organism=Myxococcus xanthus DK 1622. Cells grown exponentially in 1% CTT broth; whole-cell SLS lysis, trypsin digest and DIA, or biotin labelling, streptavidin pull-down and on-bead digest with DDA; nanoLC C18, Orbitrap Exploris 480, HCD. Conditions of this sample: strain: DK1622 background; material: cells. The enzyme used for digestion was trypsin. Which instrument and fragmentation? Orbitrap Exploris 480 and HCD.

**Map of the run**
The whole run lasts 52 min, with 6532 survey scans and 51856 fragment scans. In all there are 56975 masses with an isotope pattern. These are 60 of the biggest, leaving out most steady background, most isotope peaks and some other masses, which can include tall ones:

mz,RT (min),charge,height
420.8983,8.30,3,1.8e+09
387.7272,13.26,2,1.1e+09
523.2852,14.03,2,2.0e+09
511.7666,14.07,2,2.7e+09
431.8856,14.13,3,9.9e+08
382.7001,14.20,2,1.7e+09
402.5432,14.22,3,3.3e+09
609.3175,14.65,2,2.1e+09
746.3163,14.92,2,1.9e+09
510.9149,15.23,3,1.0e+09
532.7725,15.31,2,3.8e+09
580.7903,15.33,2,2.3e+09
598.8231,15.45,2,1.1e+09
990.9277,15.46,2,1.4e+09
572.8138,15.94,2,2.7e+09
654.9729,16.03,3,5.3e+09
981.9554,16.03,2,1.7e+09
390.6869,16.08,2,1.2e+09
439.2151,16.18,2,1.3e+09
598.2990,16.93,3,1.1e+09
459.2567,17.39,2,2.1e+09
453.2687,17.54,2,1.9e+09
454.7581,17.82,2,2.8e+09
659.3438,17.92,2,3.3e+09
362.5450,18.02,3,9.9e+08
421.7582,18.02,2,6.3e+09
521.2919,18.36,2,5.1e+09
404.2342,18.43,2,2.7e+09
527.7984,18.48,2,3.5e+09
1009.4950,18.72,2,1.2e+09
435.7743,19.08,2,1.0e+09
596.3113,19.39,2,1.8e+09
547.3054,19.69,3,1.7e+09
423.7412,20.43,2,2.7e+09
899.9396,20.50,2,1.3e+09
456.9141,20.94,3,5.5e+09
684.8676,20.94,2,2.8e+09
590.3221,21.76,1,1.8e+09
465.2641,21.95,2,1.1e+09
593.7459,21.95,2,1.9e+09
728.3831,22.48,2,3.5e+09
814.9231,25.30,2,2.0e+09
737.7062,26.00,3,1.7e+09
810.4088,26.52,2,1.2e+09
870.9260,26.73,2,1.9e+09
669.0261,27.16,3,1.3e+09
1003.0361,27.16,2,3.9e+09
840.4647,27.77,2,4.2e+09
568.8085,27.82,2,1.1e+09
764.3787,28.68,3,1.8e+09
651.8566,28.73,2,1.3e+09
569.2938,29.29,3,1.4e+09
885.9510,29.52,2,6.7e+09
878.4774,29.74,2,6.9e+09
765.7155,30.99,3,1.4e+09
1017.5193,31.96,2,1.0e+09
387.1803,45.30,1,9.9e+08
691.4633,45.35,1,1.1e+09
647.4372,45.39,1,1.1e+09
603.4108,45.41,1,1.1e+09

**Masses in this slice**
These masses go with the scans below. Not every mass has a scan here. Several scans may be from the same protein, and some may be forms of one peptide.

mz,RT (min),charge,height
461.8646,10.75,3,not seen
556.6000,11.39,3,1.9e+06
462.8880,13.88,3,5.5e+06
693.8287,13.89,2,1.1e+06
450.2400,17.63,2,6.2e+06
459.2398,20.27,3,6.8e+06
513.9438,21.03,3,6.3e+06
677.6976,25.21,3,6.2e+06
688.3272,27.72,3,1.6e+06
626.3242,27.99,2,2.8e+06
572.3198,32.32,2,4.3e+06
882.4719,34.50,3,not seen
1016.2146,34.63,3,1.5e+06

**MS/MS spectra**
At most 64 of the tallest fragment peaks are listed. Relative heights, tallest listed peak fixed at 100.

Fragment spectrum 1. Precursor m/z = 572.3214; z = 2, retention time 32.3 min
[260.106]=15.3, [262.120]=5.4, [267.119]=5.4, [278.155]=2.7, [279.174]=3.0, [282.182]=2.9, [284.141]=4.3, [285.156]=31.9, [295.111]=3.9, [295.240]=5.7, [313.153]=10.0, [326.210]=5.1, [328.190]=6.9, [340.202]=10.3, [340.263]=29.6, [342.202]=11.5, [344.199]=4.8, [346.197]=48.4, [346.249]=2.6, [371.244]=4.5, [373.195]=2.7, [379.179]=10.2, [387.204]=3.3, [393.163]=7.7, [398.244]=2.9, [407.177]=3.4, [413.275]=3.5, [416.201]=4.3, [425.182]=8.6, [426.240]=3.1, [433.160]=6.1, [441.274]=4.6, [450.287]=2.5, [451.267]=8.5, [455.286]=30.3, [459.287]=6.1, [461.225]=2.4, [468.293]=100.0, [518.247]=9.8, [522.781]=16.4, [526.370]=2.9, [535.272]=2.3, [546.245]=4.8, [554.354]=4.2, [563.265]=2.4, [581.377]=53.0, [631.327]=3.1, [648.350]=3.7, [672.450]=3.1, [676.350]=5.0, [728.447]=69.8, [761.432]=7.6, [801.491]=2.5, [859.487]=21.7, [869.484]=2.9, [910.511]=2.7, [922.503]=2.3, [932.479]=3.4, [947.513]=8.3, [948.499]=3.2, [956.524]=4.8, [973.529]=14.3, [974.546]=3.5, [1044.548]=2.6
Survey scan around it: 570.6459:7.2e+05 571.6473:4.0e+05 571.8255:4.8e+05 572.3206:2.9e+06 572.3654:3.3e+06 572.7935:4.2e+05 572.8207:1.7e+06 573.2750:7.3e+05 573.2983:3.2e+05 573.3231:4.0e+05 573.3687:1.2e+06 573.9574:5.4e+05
Ions assigned: 285.156 is b3; 371.244 is y3; 416.201 is b4; 451.267 is y4-NH3; 468.293 is y4; 535.272 is a5; 563.265 is b5; 581.377 is y5; 648.350 is a6; 676.350 is b6; 728.447 is y6; 859.487 is y7; 973.529 is y8
Putative peptide: GLNMFLPPVR
Confidence in the match: very strong, 99%
Next best: none
Protein: tRNA N6-adenosine threonylcarbamoyltransferase (tsaD, Q1DAP3)

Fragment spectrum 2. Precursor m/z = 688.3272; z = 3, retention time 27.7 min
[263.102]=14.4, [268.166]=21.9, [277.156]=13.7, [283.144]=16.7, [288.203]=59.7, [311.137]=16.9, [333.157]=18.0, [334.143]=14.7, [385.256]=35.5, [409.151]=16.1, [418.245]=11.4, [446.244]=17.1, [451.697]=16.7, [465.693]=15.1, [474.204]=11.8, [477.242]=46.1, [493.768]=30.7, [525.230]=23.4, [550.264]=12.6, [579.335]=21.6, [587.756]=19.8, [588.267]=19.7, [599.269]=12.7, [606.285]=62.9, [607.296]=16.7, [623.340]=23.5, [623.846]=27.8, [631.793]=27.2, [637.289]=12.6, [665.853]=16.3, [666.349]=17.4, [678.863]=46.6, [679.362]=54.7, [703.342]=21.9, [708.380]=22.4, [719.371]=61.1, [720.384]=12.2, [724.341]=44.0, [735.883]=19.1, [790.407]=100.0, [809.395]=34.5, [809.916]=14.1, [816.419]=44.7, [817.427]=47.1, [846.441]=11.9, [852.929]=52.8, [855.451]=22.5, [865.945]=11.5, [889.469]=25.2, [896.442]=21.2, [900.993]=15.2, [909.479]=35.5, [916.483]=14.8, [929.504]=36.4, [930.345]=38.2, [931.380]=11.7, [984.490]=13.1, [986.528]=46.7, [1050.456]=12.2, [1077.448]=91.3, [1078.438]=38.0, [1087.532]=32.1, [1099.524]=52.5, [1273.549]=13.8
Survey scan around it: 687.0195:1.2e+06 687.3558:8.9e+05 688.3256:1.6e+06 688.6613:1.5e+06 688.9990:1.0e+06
Ions assigned: 268.166 is int PVA; 409.151 is b6(2+); 465.693 is b7(2+); 477.242 is y5; 493.768 is y10(2+); 587.756 is b9(2+); 606.285 is y6; 623.846 is y12(2+); 637.289 is b10(2+); 719.371 is y7; 790.407 is y8; 889.469 is y9; 986.528 is y10; 1077.448 is b8
Putative peptide: FC[+57.0215]EQHDLFPVALESTGGR
Confidence in the match: strong, 90%
Next best: none
Protein: General secretion protein E N-terminal domain protein (MXAN_6863, Q1CX93)

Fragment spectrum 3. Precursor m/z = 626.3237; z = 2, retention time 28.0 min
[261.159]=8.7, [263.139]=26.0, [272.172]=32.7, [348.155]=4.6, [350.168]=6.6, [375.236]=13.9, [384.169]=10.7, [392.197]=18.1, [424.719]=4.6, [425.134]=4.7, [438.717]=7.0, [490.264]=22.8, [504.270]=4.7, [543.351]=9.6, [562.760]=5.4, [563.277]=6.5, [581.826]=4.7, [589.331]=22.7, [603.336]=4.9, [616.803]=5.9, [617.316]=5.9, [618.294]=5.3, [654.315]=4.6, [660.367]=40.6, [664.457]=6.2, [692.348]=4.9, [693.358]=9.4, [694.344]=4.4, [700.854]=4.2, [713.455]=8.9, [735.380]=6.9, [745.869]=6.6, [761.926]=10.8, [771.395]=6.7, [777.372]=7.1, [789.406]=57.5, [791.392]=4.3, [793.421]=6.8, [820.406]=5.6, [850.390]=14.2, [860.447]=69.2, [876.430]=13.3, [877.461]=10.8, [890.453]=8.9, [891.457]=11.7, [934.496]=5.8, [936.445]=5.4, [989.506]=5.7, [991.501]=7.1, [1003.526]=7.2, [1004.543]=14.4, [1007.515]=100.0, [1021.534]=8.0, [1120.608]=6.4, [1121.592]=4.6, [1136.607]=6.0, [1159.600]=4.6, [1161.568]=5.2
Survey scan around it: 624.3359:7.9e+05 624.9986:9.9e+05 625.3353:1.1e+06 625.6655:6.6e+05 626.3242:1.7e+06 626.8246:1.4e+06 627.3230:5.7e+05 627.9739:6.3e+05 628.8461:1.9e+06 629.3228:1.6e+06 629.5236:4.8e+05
Ions assigned: 261.159 is int LF; 348.155 is int FAE; 375.236 is y3; 392.197 is b3; 490.264 is y4; 504.270 is y9(2+); 589.331 is y5; 617.316 is p-H2O(2+); 660.367 is y6; 771.395 is y7-H2O; 789.406 is y7; 860.447 is y8; 989.506 is y9-H2O; 1007.515 is y9; 1120.608 is y10
Putative peptide: MLFAEAVDTVR
Confidence in the match: very strong, 99%
Next best: none
Protein: Fatty oxidation complex, alpha subunit (fadJ, Q1CWX2)

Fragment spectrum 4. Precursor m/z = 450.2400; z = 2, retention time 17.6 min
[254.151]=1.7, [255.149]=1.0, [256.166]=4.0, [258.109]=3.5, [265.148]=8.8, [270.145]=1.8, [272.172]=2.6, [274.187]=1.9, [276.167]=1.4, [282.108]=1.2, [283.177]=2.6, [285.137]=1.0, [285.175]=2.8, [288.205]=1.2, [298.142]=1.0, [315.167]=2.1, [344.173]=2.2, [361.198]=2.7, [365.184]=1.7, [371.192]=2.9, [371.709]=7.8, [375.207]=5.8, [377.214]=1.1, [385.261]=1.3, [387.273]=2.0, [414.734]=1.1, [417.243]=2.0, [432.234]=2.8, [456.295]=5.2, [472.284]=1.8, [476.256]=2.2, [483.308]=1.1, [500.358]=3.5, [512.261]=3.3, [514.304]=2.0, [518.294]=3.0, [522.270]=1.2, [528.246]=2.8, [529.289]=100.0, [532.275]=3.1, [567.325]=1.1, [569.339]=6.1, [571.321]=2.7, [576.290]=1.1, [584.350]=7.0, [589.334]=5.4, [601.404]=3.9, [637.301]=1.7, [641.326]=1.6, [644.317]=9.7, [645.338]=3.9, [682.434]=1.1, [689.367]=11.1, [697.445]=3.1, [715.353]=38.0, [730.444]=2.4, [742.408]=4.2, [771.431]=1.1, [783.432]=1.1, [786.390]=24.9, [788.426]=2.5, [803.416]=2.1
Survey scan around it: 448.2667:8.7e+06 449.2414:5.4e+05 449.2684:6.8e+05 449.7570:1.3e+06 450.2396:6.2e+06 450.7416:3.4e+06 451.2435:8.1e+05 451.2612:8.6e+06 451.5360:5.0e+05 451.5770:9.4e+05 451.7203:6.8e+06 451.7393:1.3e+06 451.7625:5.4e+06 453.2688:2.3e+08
Ions assigned: 256.166 is b3; 258.109 is int AAD; 265.148 is y4(2+); 344.173 is y2-NH3; 361.198 is y2; 371.192 is b4; 432.234 is y3; 512.261 is y4-NH3; 529.289 is y4; 644.317 is y5; 715.353 is y6; 786.390 is y7
Putative peptide: LAADPAWR
Confidence in the match: very strong, 99%
Next best: none
Protein: tRNA N6-adenosine threonylcarbamoyltransferase (tsaD, Q1DAP3)

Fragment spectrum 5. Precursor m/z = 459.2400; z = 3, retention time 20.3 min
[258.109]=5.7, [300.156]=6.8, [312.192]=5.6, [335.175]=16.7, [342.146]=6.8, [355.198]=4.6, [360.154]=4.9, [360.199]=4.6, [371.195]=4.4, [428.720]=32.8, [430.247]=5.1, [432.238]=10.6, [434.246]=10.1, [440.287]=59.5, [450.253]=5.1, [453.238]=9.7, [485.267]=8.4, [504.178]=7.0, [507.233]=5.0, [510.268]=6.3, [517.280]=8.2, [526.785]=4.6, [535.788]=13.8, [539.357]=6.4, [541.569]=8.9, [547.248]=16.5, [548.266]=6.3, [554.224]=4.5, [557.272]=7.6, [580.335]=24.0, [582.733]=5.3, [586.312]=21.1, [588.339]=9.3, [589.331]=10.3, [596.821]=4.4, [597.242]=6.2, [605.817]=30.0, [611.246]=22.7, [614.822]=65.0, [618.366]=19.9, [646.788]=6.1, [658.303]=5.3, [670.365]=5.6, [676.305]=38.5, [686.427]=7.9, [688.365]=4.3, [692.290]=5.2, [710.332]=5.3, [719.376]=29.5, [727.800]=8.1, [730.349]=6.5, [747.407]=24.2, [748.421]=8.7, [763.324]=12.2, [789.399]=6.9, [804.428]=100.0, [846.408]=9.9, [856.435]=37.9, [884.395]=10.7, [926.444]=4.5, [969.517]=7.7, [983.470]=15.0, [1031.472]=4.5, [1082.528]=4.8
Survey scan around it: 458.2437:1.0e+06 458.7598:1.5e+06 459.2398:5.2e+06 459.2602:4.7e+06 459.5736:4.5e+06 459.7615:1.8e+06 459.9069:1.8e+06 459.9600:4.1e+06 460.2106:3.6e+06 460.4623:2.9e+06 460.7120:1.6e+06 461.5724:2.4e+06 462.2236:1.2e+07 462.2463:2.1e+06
Ions assigned: 428.720 is y7(2+); 453.238 is p-H2O(3+); 485.267 is y8(2+); 507.233 is b9-H2O(2+); 526.785 is y9-H2O(2+); 535.788 is y9(2+); 586.312 is y10(2+); 588.339 is y5; 605.817 is y11-H2O(2+); 614.822 is y11(2+); 719.376 is y6; 856.435 is y7; 969.517 is y8; 1031.472 is b9
Putative peptide: FGTTIHMENVVK
Confidence in the match: very strong, 99%
Next best: none
Protein: Thioredoxin reductase (trxB, Q1DAY1)
Probably co-isolated: IGEALVGMK, charge 2, m/z 459.26; its peaks: 300.156 is b3; 335.175 is y3; 371.195 is b4; 434.246 is y4; 618.366 is y6; 747.407 is y7; 804.428 is y8

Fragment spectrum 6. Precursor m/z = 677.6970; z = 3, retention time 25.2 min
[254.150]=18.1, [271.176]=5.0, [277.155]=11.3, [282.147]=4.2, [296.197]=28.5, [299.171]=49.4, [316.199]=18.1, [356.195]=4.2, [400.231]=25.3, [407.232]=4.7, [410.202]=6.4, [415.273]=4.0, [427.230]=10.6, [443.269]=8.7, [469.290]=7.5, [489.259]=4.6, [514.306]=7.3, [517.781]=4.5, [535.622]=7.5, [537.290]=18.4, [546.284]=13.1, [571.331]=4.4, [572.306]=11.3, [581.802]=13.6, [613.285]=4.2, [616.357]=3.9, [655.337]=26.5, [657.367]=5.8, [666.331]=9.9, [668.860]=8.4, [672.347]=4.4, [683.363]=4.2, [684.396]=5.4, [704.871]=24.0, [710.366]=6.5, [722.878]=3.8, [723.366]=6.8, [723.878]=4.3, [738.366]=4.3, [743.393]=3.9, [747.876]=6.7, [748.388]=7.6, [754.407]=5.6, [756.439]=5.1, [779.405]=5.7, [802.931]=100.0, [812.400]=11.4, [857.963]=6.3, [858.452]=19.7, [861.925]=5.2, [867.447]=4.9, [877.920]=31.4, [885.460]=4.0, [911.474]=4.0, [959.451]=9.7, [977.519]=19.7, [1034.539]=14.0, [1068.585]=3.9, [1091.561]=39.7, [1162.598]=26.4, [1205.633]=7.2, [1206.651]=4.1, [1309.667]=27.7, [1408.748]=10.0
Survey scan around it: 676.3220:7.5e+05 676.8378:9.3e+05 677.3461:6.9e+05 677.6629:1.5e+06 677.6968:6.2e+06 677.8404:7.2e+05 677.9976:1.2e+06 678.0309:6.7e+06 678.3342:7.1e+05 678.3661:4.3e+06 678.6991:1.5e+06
Ions assigned: 271.176 is a3; 282.147 is b3-NH3; 296.197 is int PVV; 299.171 is b3; 356.195 is int NLQ; 400.231 is y3; 410.202 is b4-NH3; 427.230 is b4; 443.269 is int PVVF; 489.259 is y8(2+); 514.306 is int PVVFA; 537.290 is y4; 546.284 is y10(2+); 581.802 is y11(2+); 655.337 is y12(2+); 666.331 is y5; 704.871 is y13(2+); 754.407 is y14(2+); 802.931 is y15(2+); 857.963 is y16-H2O(2+); 858.452 is y16-NH3(2+); 977.519 is y8; 1034.539 is y9; 1091.561 is y10; 1162.598 is y11; 1309.667 is y12
Putative peptide: ANLQPVVFAGGPTLEHPQR
Confidence in the match: very strong, 99%
Next best: none
Protein: Thioredoxin reductase (trxB, Q1DAY1)

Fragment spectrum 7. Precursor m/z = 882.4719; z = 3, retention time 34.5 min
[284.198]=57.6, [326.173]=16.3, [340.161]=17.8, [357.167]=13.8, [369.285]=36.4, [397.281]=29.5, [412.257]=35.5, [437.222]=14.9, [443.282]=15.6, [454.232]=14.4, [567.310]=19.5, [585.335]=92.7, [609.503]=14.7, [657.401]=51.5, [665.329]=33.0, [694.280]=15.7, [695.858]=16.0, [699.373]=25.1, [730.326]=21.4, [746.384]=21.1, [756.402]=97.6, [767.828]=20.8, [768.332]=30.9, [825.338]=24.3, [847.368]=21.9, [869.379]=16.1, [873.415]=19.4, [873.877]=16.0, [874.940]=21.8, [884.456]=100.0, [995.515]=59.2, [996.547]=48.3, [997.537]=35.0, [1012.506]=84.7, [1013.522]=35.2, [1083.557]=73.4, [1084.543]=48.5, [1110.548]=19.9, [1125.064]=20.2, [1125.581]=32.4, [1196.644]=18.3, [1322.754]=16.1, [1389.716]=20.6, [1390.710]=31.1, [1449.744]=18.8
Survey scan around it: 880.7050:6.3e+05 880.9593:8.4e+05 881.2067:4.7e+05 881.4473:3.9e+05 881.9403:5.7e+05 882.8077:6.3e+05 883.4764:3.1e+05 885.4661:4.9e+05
Ions assigned: 284.198 is b3; 326.173 is int PID; 340.161 is int PGGQ; 369.285 is a4; 397.281 is b4; 454.232 is int QPID; 567.310 is int PIDQL; 585.335 is y5; 657.401 is b6; 699.373 is y6; 756.402 is y7; 884.456 is y8; 996.547 is b10; 1012.506 is y9; 1083.557 is y10; 1125.064 is y21(2+); 1196.644 is y11
Putative peptide: ILGLPYPGGQPIDQLAQQGNPEAIR
Confidence in the match: strong, 90%
Next best: none
Protein: tRNA N6-adenosine threonylcarbamoyltransferase (tsaD, Q1DAP3)

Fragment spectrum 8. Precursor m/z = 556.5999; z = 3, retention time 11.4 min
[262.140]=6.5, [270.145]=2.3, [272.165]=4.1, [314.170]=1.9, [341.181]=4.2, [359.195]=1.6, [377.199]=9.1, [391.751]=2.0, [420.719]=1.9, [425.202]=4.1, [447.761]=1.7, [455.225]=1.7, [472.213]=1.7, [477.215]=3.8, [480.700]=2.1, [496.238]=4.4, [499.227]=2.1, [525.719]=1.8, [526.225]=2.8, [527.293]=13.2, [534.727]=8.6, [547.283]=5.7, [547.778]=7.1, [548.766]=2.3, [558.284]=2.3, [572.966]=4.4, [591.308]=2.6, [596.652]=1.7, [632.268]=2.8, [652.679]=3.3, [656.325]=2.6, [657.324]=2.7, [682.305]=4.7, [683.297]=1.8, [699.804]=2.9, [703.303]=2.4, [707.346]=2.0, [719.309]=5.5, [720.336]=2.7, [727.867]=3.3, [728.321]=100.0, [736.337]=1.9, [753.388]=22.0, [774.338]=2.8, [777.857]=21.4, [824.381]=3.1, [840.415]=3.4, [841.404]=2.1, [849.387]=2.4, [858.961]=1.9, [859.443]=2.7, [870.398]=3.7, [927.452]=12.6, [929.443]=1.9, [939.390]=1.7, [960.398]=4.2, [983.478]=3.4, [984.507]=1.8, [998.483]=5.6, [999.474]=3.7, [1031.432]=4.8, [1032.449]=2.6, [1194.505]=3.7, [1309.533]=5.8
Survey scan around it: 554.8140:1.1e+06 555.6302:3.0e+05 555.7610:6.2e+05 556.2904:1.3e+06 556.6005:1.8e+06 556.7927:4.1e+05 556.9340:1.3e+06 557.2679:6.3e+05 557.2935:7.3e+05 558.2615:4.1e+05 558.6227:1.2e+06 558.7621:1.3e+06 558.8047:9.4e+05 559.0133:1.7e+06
Ions assigned: 262.140 is y2; 425.202 is y3; 496.238 is y4; 682.305 is y6; 699.804 is y13(2+); 719.309 is y14-H2O(2+); 728.321 is y14(2+); 777.857 is y15(2+); 824.381 is y8; 939.390 is y9
Putative peptide: LVGSTRDDAAGEAYDK
Confidence in the match: very strong, 99%
Next best: none
Protein: tRNA N6-adenosine threonylcarbamoyltransferase (tsaD, Q1DAP3)

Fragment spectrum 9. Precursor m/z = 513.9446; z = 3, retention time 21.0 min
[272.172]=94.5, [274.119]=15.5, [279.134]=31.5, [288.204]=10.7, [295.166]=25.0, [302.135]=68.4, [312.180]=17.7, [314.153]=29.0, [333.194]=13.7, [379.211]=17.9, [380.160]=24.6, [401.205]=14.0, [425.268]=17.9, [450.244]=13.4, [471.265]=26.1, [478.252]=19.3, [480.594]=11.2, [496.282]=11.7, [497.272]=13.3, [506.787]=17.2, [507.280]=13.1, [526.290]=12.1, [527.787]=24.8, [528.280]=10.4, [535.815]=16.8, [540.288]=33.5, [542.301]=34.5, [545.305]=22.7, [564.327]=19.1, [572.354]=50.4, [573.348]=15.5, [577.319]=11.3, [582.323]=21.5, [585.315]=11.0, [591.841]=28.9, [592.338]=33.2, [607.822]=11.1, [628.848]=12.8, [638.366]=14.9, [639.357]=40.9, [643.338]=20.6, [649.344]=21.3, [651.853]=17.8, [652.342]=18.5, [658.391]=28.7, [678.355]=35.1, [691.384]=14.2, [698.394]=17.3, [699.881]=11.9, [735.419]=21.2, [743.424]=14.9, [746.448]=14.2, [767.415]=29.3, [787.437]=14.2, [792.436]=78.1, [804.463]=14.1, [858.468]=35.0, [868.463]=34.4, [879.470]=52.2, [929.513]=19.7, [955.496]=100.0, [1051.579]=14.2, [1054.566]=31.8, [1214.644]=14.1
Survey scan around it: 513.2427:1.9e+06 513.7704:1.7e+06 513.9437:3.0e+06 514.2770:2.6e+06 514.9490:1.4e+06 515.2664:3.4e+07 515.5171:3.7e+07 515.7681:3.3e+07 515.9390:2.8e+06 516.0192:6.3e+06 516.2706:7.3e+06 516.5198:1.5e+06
Ions assigned: 302.135 is int SDV; 312.180 is y2; 401.205 is int SDVV; 425.268 is y3; 478.252 is y8(2+); 527.787 is y9(2+); 540.288 is y4; 577.319 is y10(2+); 639.357 is y5; 678.355 is y12(2+); 767.415 is y6; 868.463 is y7; 955.496 is y8; 1054.566 is y9
Putative peptide: ALSDVVSTQVDIHR
Confidence in the match: very strong, 99%
Next best: none
Protein: tRNA N6-adenosine threonylcarbamoyltransferase (tsaD, Q1DAP3)
Probably co-isolated: FSGYGVQLR, charge 2, m/z 513.77; its peaks: 288.204 is y2; 572.354 is y5; 735.419 is y6; 792.436 is y7; 879.470 is y8

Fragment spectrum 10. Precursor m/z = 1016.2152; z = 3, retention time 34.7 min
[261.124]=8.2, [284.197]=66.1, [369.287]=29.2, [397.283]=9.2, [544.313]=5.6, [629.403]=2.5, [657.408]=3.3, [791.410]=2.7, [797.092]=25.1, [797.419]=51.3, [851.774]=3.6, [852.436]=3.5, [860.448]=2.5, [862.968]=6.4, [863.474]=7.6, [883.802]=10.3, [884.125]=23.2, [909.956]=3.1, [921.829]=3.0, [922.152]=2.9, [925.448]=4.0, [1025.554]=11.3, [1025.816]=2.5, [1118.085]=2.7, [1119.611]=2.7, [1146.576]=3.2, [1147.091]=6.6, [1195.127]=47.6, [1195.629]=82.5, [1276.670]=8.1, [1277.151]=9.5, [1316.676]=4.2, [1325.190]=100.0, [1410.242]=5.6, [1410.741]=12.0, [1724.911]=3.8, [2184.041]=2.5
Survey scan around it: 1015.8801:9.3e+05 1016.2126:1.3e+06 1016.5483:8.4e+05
Ions assigned: 261.124 is int PY; 284.197 is b3; 369.287 is a4; 397.283 is b4; 629.403 is a6; 657.408 is b6; 862.968 is y15(2+); 863.474 is y15(2+) 13C; 1025.554 is y18(2+); 1118.085 is y20(2+); 1146.576 is y21(2+); 1195.127 is y22(2+); 1195.629 is y22(2+) 13C; 1276.670 is y23(2+); 1316.676 is y24-NH3(2+); 1325.190 is y24(2+); 1410.242 is y26(2+); 1410.741 is y26(2+) 13C; 1724.911 is y15
Putative peptide: ILGLPYPGGQPIDQLAQQGNPEAIRFPR isolated at M+1
Confidence in the match: strong, 90%
Next best: none
Protein: tRNA N6-adenosine threonylcarbamoyltransferase (tsaD, Q1DAP3)

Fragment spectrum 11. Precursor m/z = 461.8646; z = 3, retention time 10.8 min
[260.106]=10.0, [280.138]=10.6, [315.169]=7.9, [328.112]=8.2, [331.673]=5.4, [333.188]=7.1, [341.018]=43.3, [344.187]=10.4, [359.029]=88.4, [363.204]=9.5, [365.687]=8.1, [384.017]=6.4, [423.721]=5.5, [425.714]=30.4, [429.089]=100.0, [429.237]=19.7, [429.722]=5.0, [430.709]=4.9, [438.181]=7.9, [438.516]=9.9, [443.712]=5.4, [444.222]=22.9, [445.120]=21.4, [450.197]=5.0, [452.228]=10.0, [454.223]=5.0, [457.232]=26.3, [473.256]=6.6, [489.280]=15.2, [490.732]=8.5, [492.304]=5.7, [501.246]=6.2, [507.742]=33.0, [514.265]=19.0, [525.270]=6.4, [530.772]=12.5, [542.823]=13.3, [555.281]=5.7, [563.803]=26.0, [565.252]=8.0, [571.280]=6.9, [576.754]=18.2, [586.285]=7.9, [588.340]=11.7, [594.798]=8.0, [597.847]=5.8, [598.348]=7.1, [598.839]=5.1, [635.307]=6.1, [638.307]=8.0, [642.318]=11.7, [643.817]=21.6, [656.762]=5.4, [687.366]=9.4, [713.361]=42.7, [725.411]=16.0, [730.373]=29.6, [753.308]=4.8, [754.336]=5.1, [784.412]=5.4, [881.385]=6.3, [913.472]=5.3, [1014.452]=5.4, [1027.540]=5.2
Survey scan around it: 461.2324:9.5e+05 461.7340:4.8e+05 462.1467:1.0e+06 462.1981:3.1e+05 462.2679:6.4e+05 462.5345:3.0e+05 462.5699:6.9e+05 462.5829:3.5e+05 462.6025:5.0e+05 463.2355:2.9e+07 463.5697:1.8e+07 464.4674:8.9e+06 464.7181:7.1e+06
Ions assigned: 438.181 is y10(3+); 438.516 is y10(3+) 13C; 490.732 is y7(2+); 501.246 is y3; 576.754 is y9(2+); 638.307 is y4; 656.762 is y10(2+); 881.385 is y6
Putative peptide: AC[+57.0215]GDVQDHYYR
Confidence in the match: moderate, 75%
Next best: none of these (very weak, 25%)
Protein: Thioredoxin reductase (trxB, Q1DAY1), if the peptide is right

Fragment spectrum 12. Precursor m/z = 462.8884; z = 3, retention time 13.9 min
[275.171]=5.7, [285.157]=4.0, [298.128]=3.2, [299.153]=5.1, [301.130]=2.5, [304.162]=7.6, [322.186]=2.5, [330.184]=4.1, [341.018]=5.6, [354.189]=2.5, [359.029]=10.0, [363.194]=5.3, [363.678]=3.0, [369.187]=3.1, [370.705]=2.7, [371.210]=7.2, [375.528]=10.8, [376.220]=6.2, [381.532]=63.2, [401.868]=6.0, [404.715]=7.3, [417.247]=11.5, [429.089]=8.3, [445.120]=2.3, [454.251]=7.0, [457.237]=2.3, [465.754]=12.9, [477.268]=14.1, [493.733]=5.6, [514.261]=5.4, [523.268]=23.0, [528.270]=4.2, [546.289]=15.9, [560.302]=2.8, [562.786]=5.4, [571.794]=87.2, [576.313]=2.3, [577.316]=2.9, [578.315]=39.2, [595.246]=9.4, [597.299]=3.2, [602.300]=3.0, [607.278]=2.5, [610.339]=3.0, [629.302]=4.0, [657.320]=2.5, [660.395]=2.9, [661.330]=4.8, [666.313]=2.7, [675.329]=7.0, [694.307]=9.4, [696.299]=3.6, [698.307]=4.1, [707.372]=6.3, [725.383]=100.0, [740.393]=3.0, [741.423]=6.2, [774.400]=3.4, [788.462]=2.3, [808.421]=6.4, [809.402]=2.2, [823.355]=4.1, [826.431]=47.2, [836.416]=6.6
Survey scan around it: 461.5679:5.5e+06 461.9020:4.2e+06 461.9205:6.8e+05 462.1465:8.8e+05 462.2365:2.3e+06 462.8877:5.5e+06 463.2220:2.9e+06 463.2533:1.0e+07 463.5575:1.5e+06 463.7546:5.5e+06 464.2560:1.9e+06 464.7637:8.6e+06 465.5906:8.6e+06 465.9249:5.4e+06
Ions assigned: 298.128 is b5-H2O(2+); 304.162 is y2; 369.187 is int PDR; 381.532 is y9(3+); 417.247 is y3; 457.237 is y7-NH3(2+); 465.754 is y7(2+); 514.261 is y8-H2O(2+); 523.268 is y8(2+); 546.289 is y4; 562.786 is y9-H2O(2+); 571.794 is y9(2+); 595.246 is b5-H2O; 597.299 is int PDRVE; 629.302 is y10(2+); 657.320 is y5-H2O; 675.329 is y5; 774.400 is y6; 823.355 is b7-H2O
Putative peptide: EDPDRVEELER
Confidence in the match: very strong, 99%
Next best: none
Protein: General secretion protein E N-terminal domain protein (MXAN_6863, Q1CX93)
Probably co-isolated: VTFTTTGAK, charge 2, m/z 463.25; its peaks: 275.171 is y3; 376.220 is y4; 477.268 is y5; 578.315 is y6; 725.383 is y7; 826.431 is y8

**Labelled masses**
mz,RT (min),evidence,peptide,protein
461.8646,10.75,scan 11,AC[+57.0215]GDVQDHYYR (uncertain),"trxB, if the peptide is right"
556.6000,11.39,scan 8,LVGSTRDDAAGEAYDK,tsaD
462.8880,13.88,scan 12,EDPDRVEELER,General secretion protein E N-terminal domain protein (Q1CX93)
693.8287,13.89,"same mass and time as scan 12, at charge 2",EDPDRVEELER,General secretion protein E N-terminal domain protein (Q1CX93)
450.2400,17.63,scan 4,LAADPAWR,tsaD
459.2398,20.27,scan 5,FGTTIHMENVVK,trxB
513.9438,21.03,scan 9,ALSDVVSTQVDIHR,tsaD
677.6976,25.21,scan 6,ANLQPVVFAGGPTLEHPQR,trxB
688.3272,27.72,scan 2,FC[+57.0215]EQHDLFPVALESTGGR,General secretion protein E N-terminal domain protein (Q1CX93)
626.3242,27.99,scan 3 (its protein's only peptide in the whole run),MLFAEAVDTVR,fadJ (rests on one peptide)
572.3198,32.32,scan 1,GLNMFLPPVR,tsaD
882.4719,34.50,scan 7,ILGLPYPGGQPIDQLAQQGNPEAIR,tsaD
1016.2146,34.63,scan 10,ILGLPYPGGQPIDQLAQQGNPEAIRFPR isolated at M+1,tsaD

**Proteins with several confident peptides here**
- Scans 1, 4, 7, 8, 9 and 10: 6 peptides of tRNA N6-adenosine threonylcarbamoyltransferase (tsaD, Q1DAP3). These scans cover residues 24-37, 153-168, 172-199, 287-296 and 323-330 of its 331 residues.
- Scans 2 and 12: 2 peptides of General secretion protein E N-terminal domain protein (MXAN_6863, Q1CX93). These scans cover residues 82-99 and 252-262 of its 296 residues.
- Scans 5 and 6: 2 peptides of Thioredoxin reductase (trxB, Q1DAY1). These scans cover residues 28-46 and 84-95 of its 320 residues. Scan 11 may belong here too.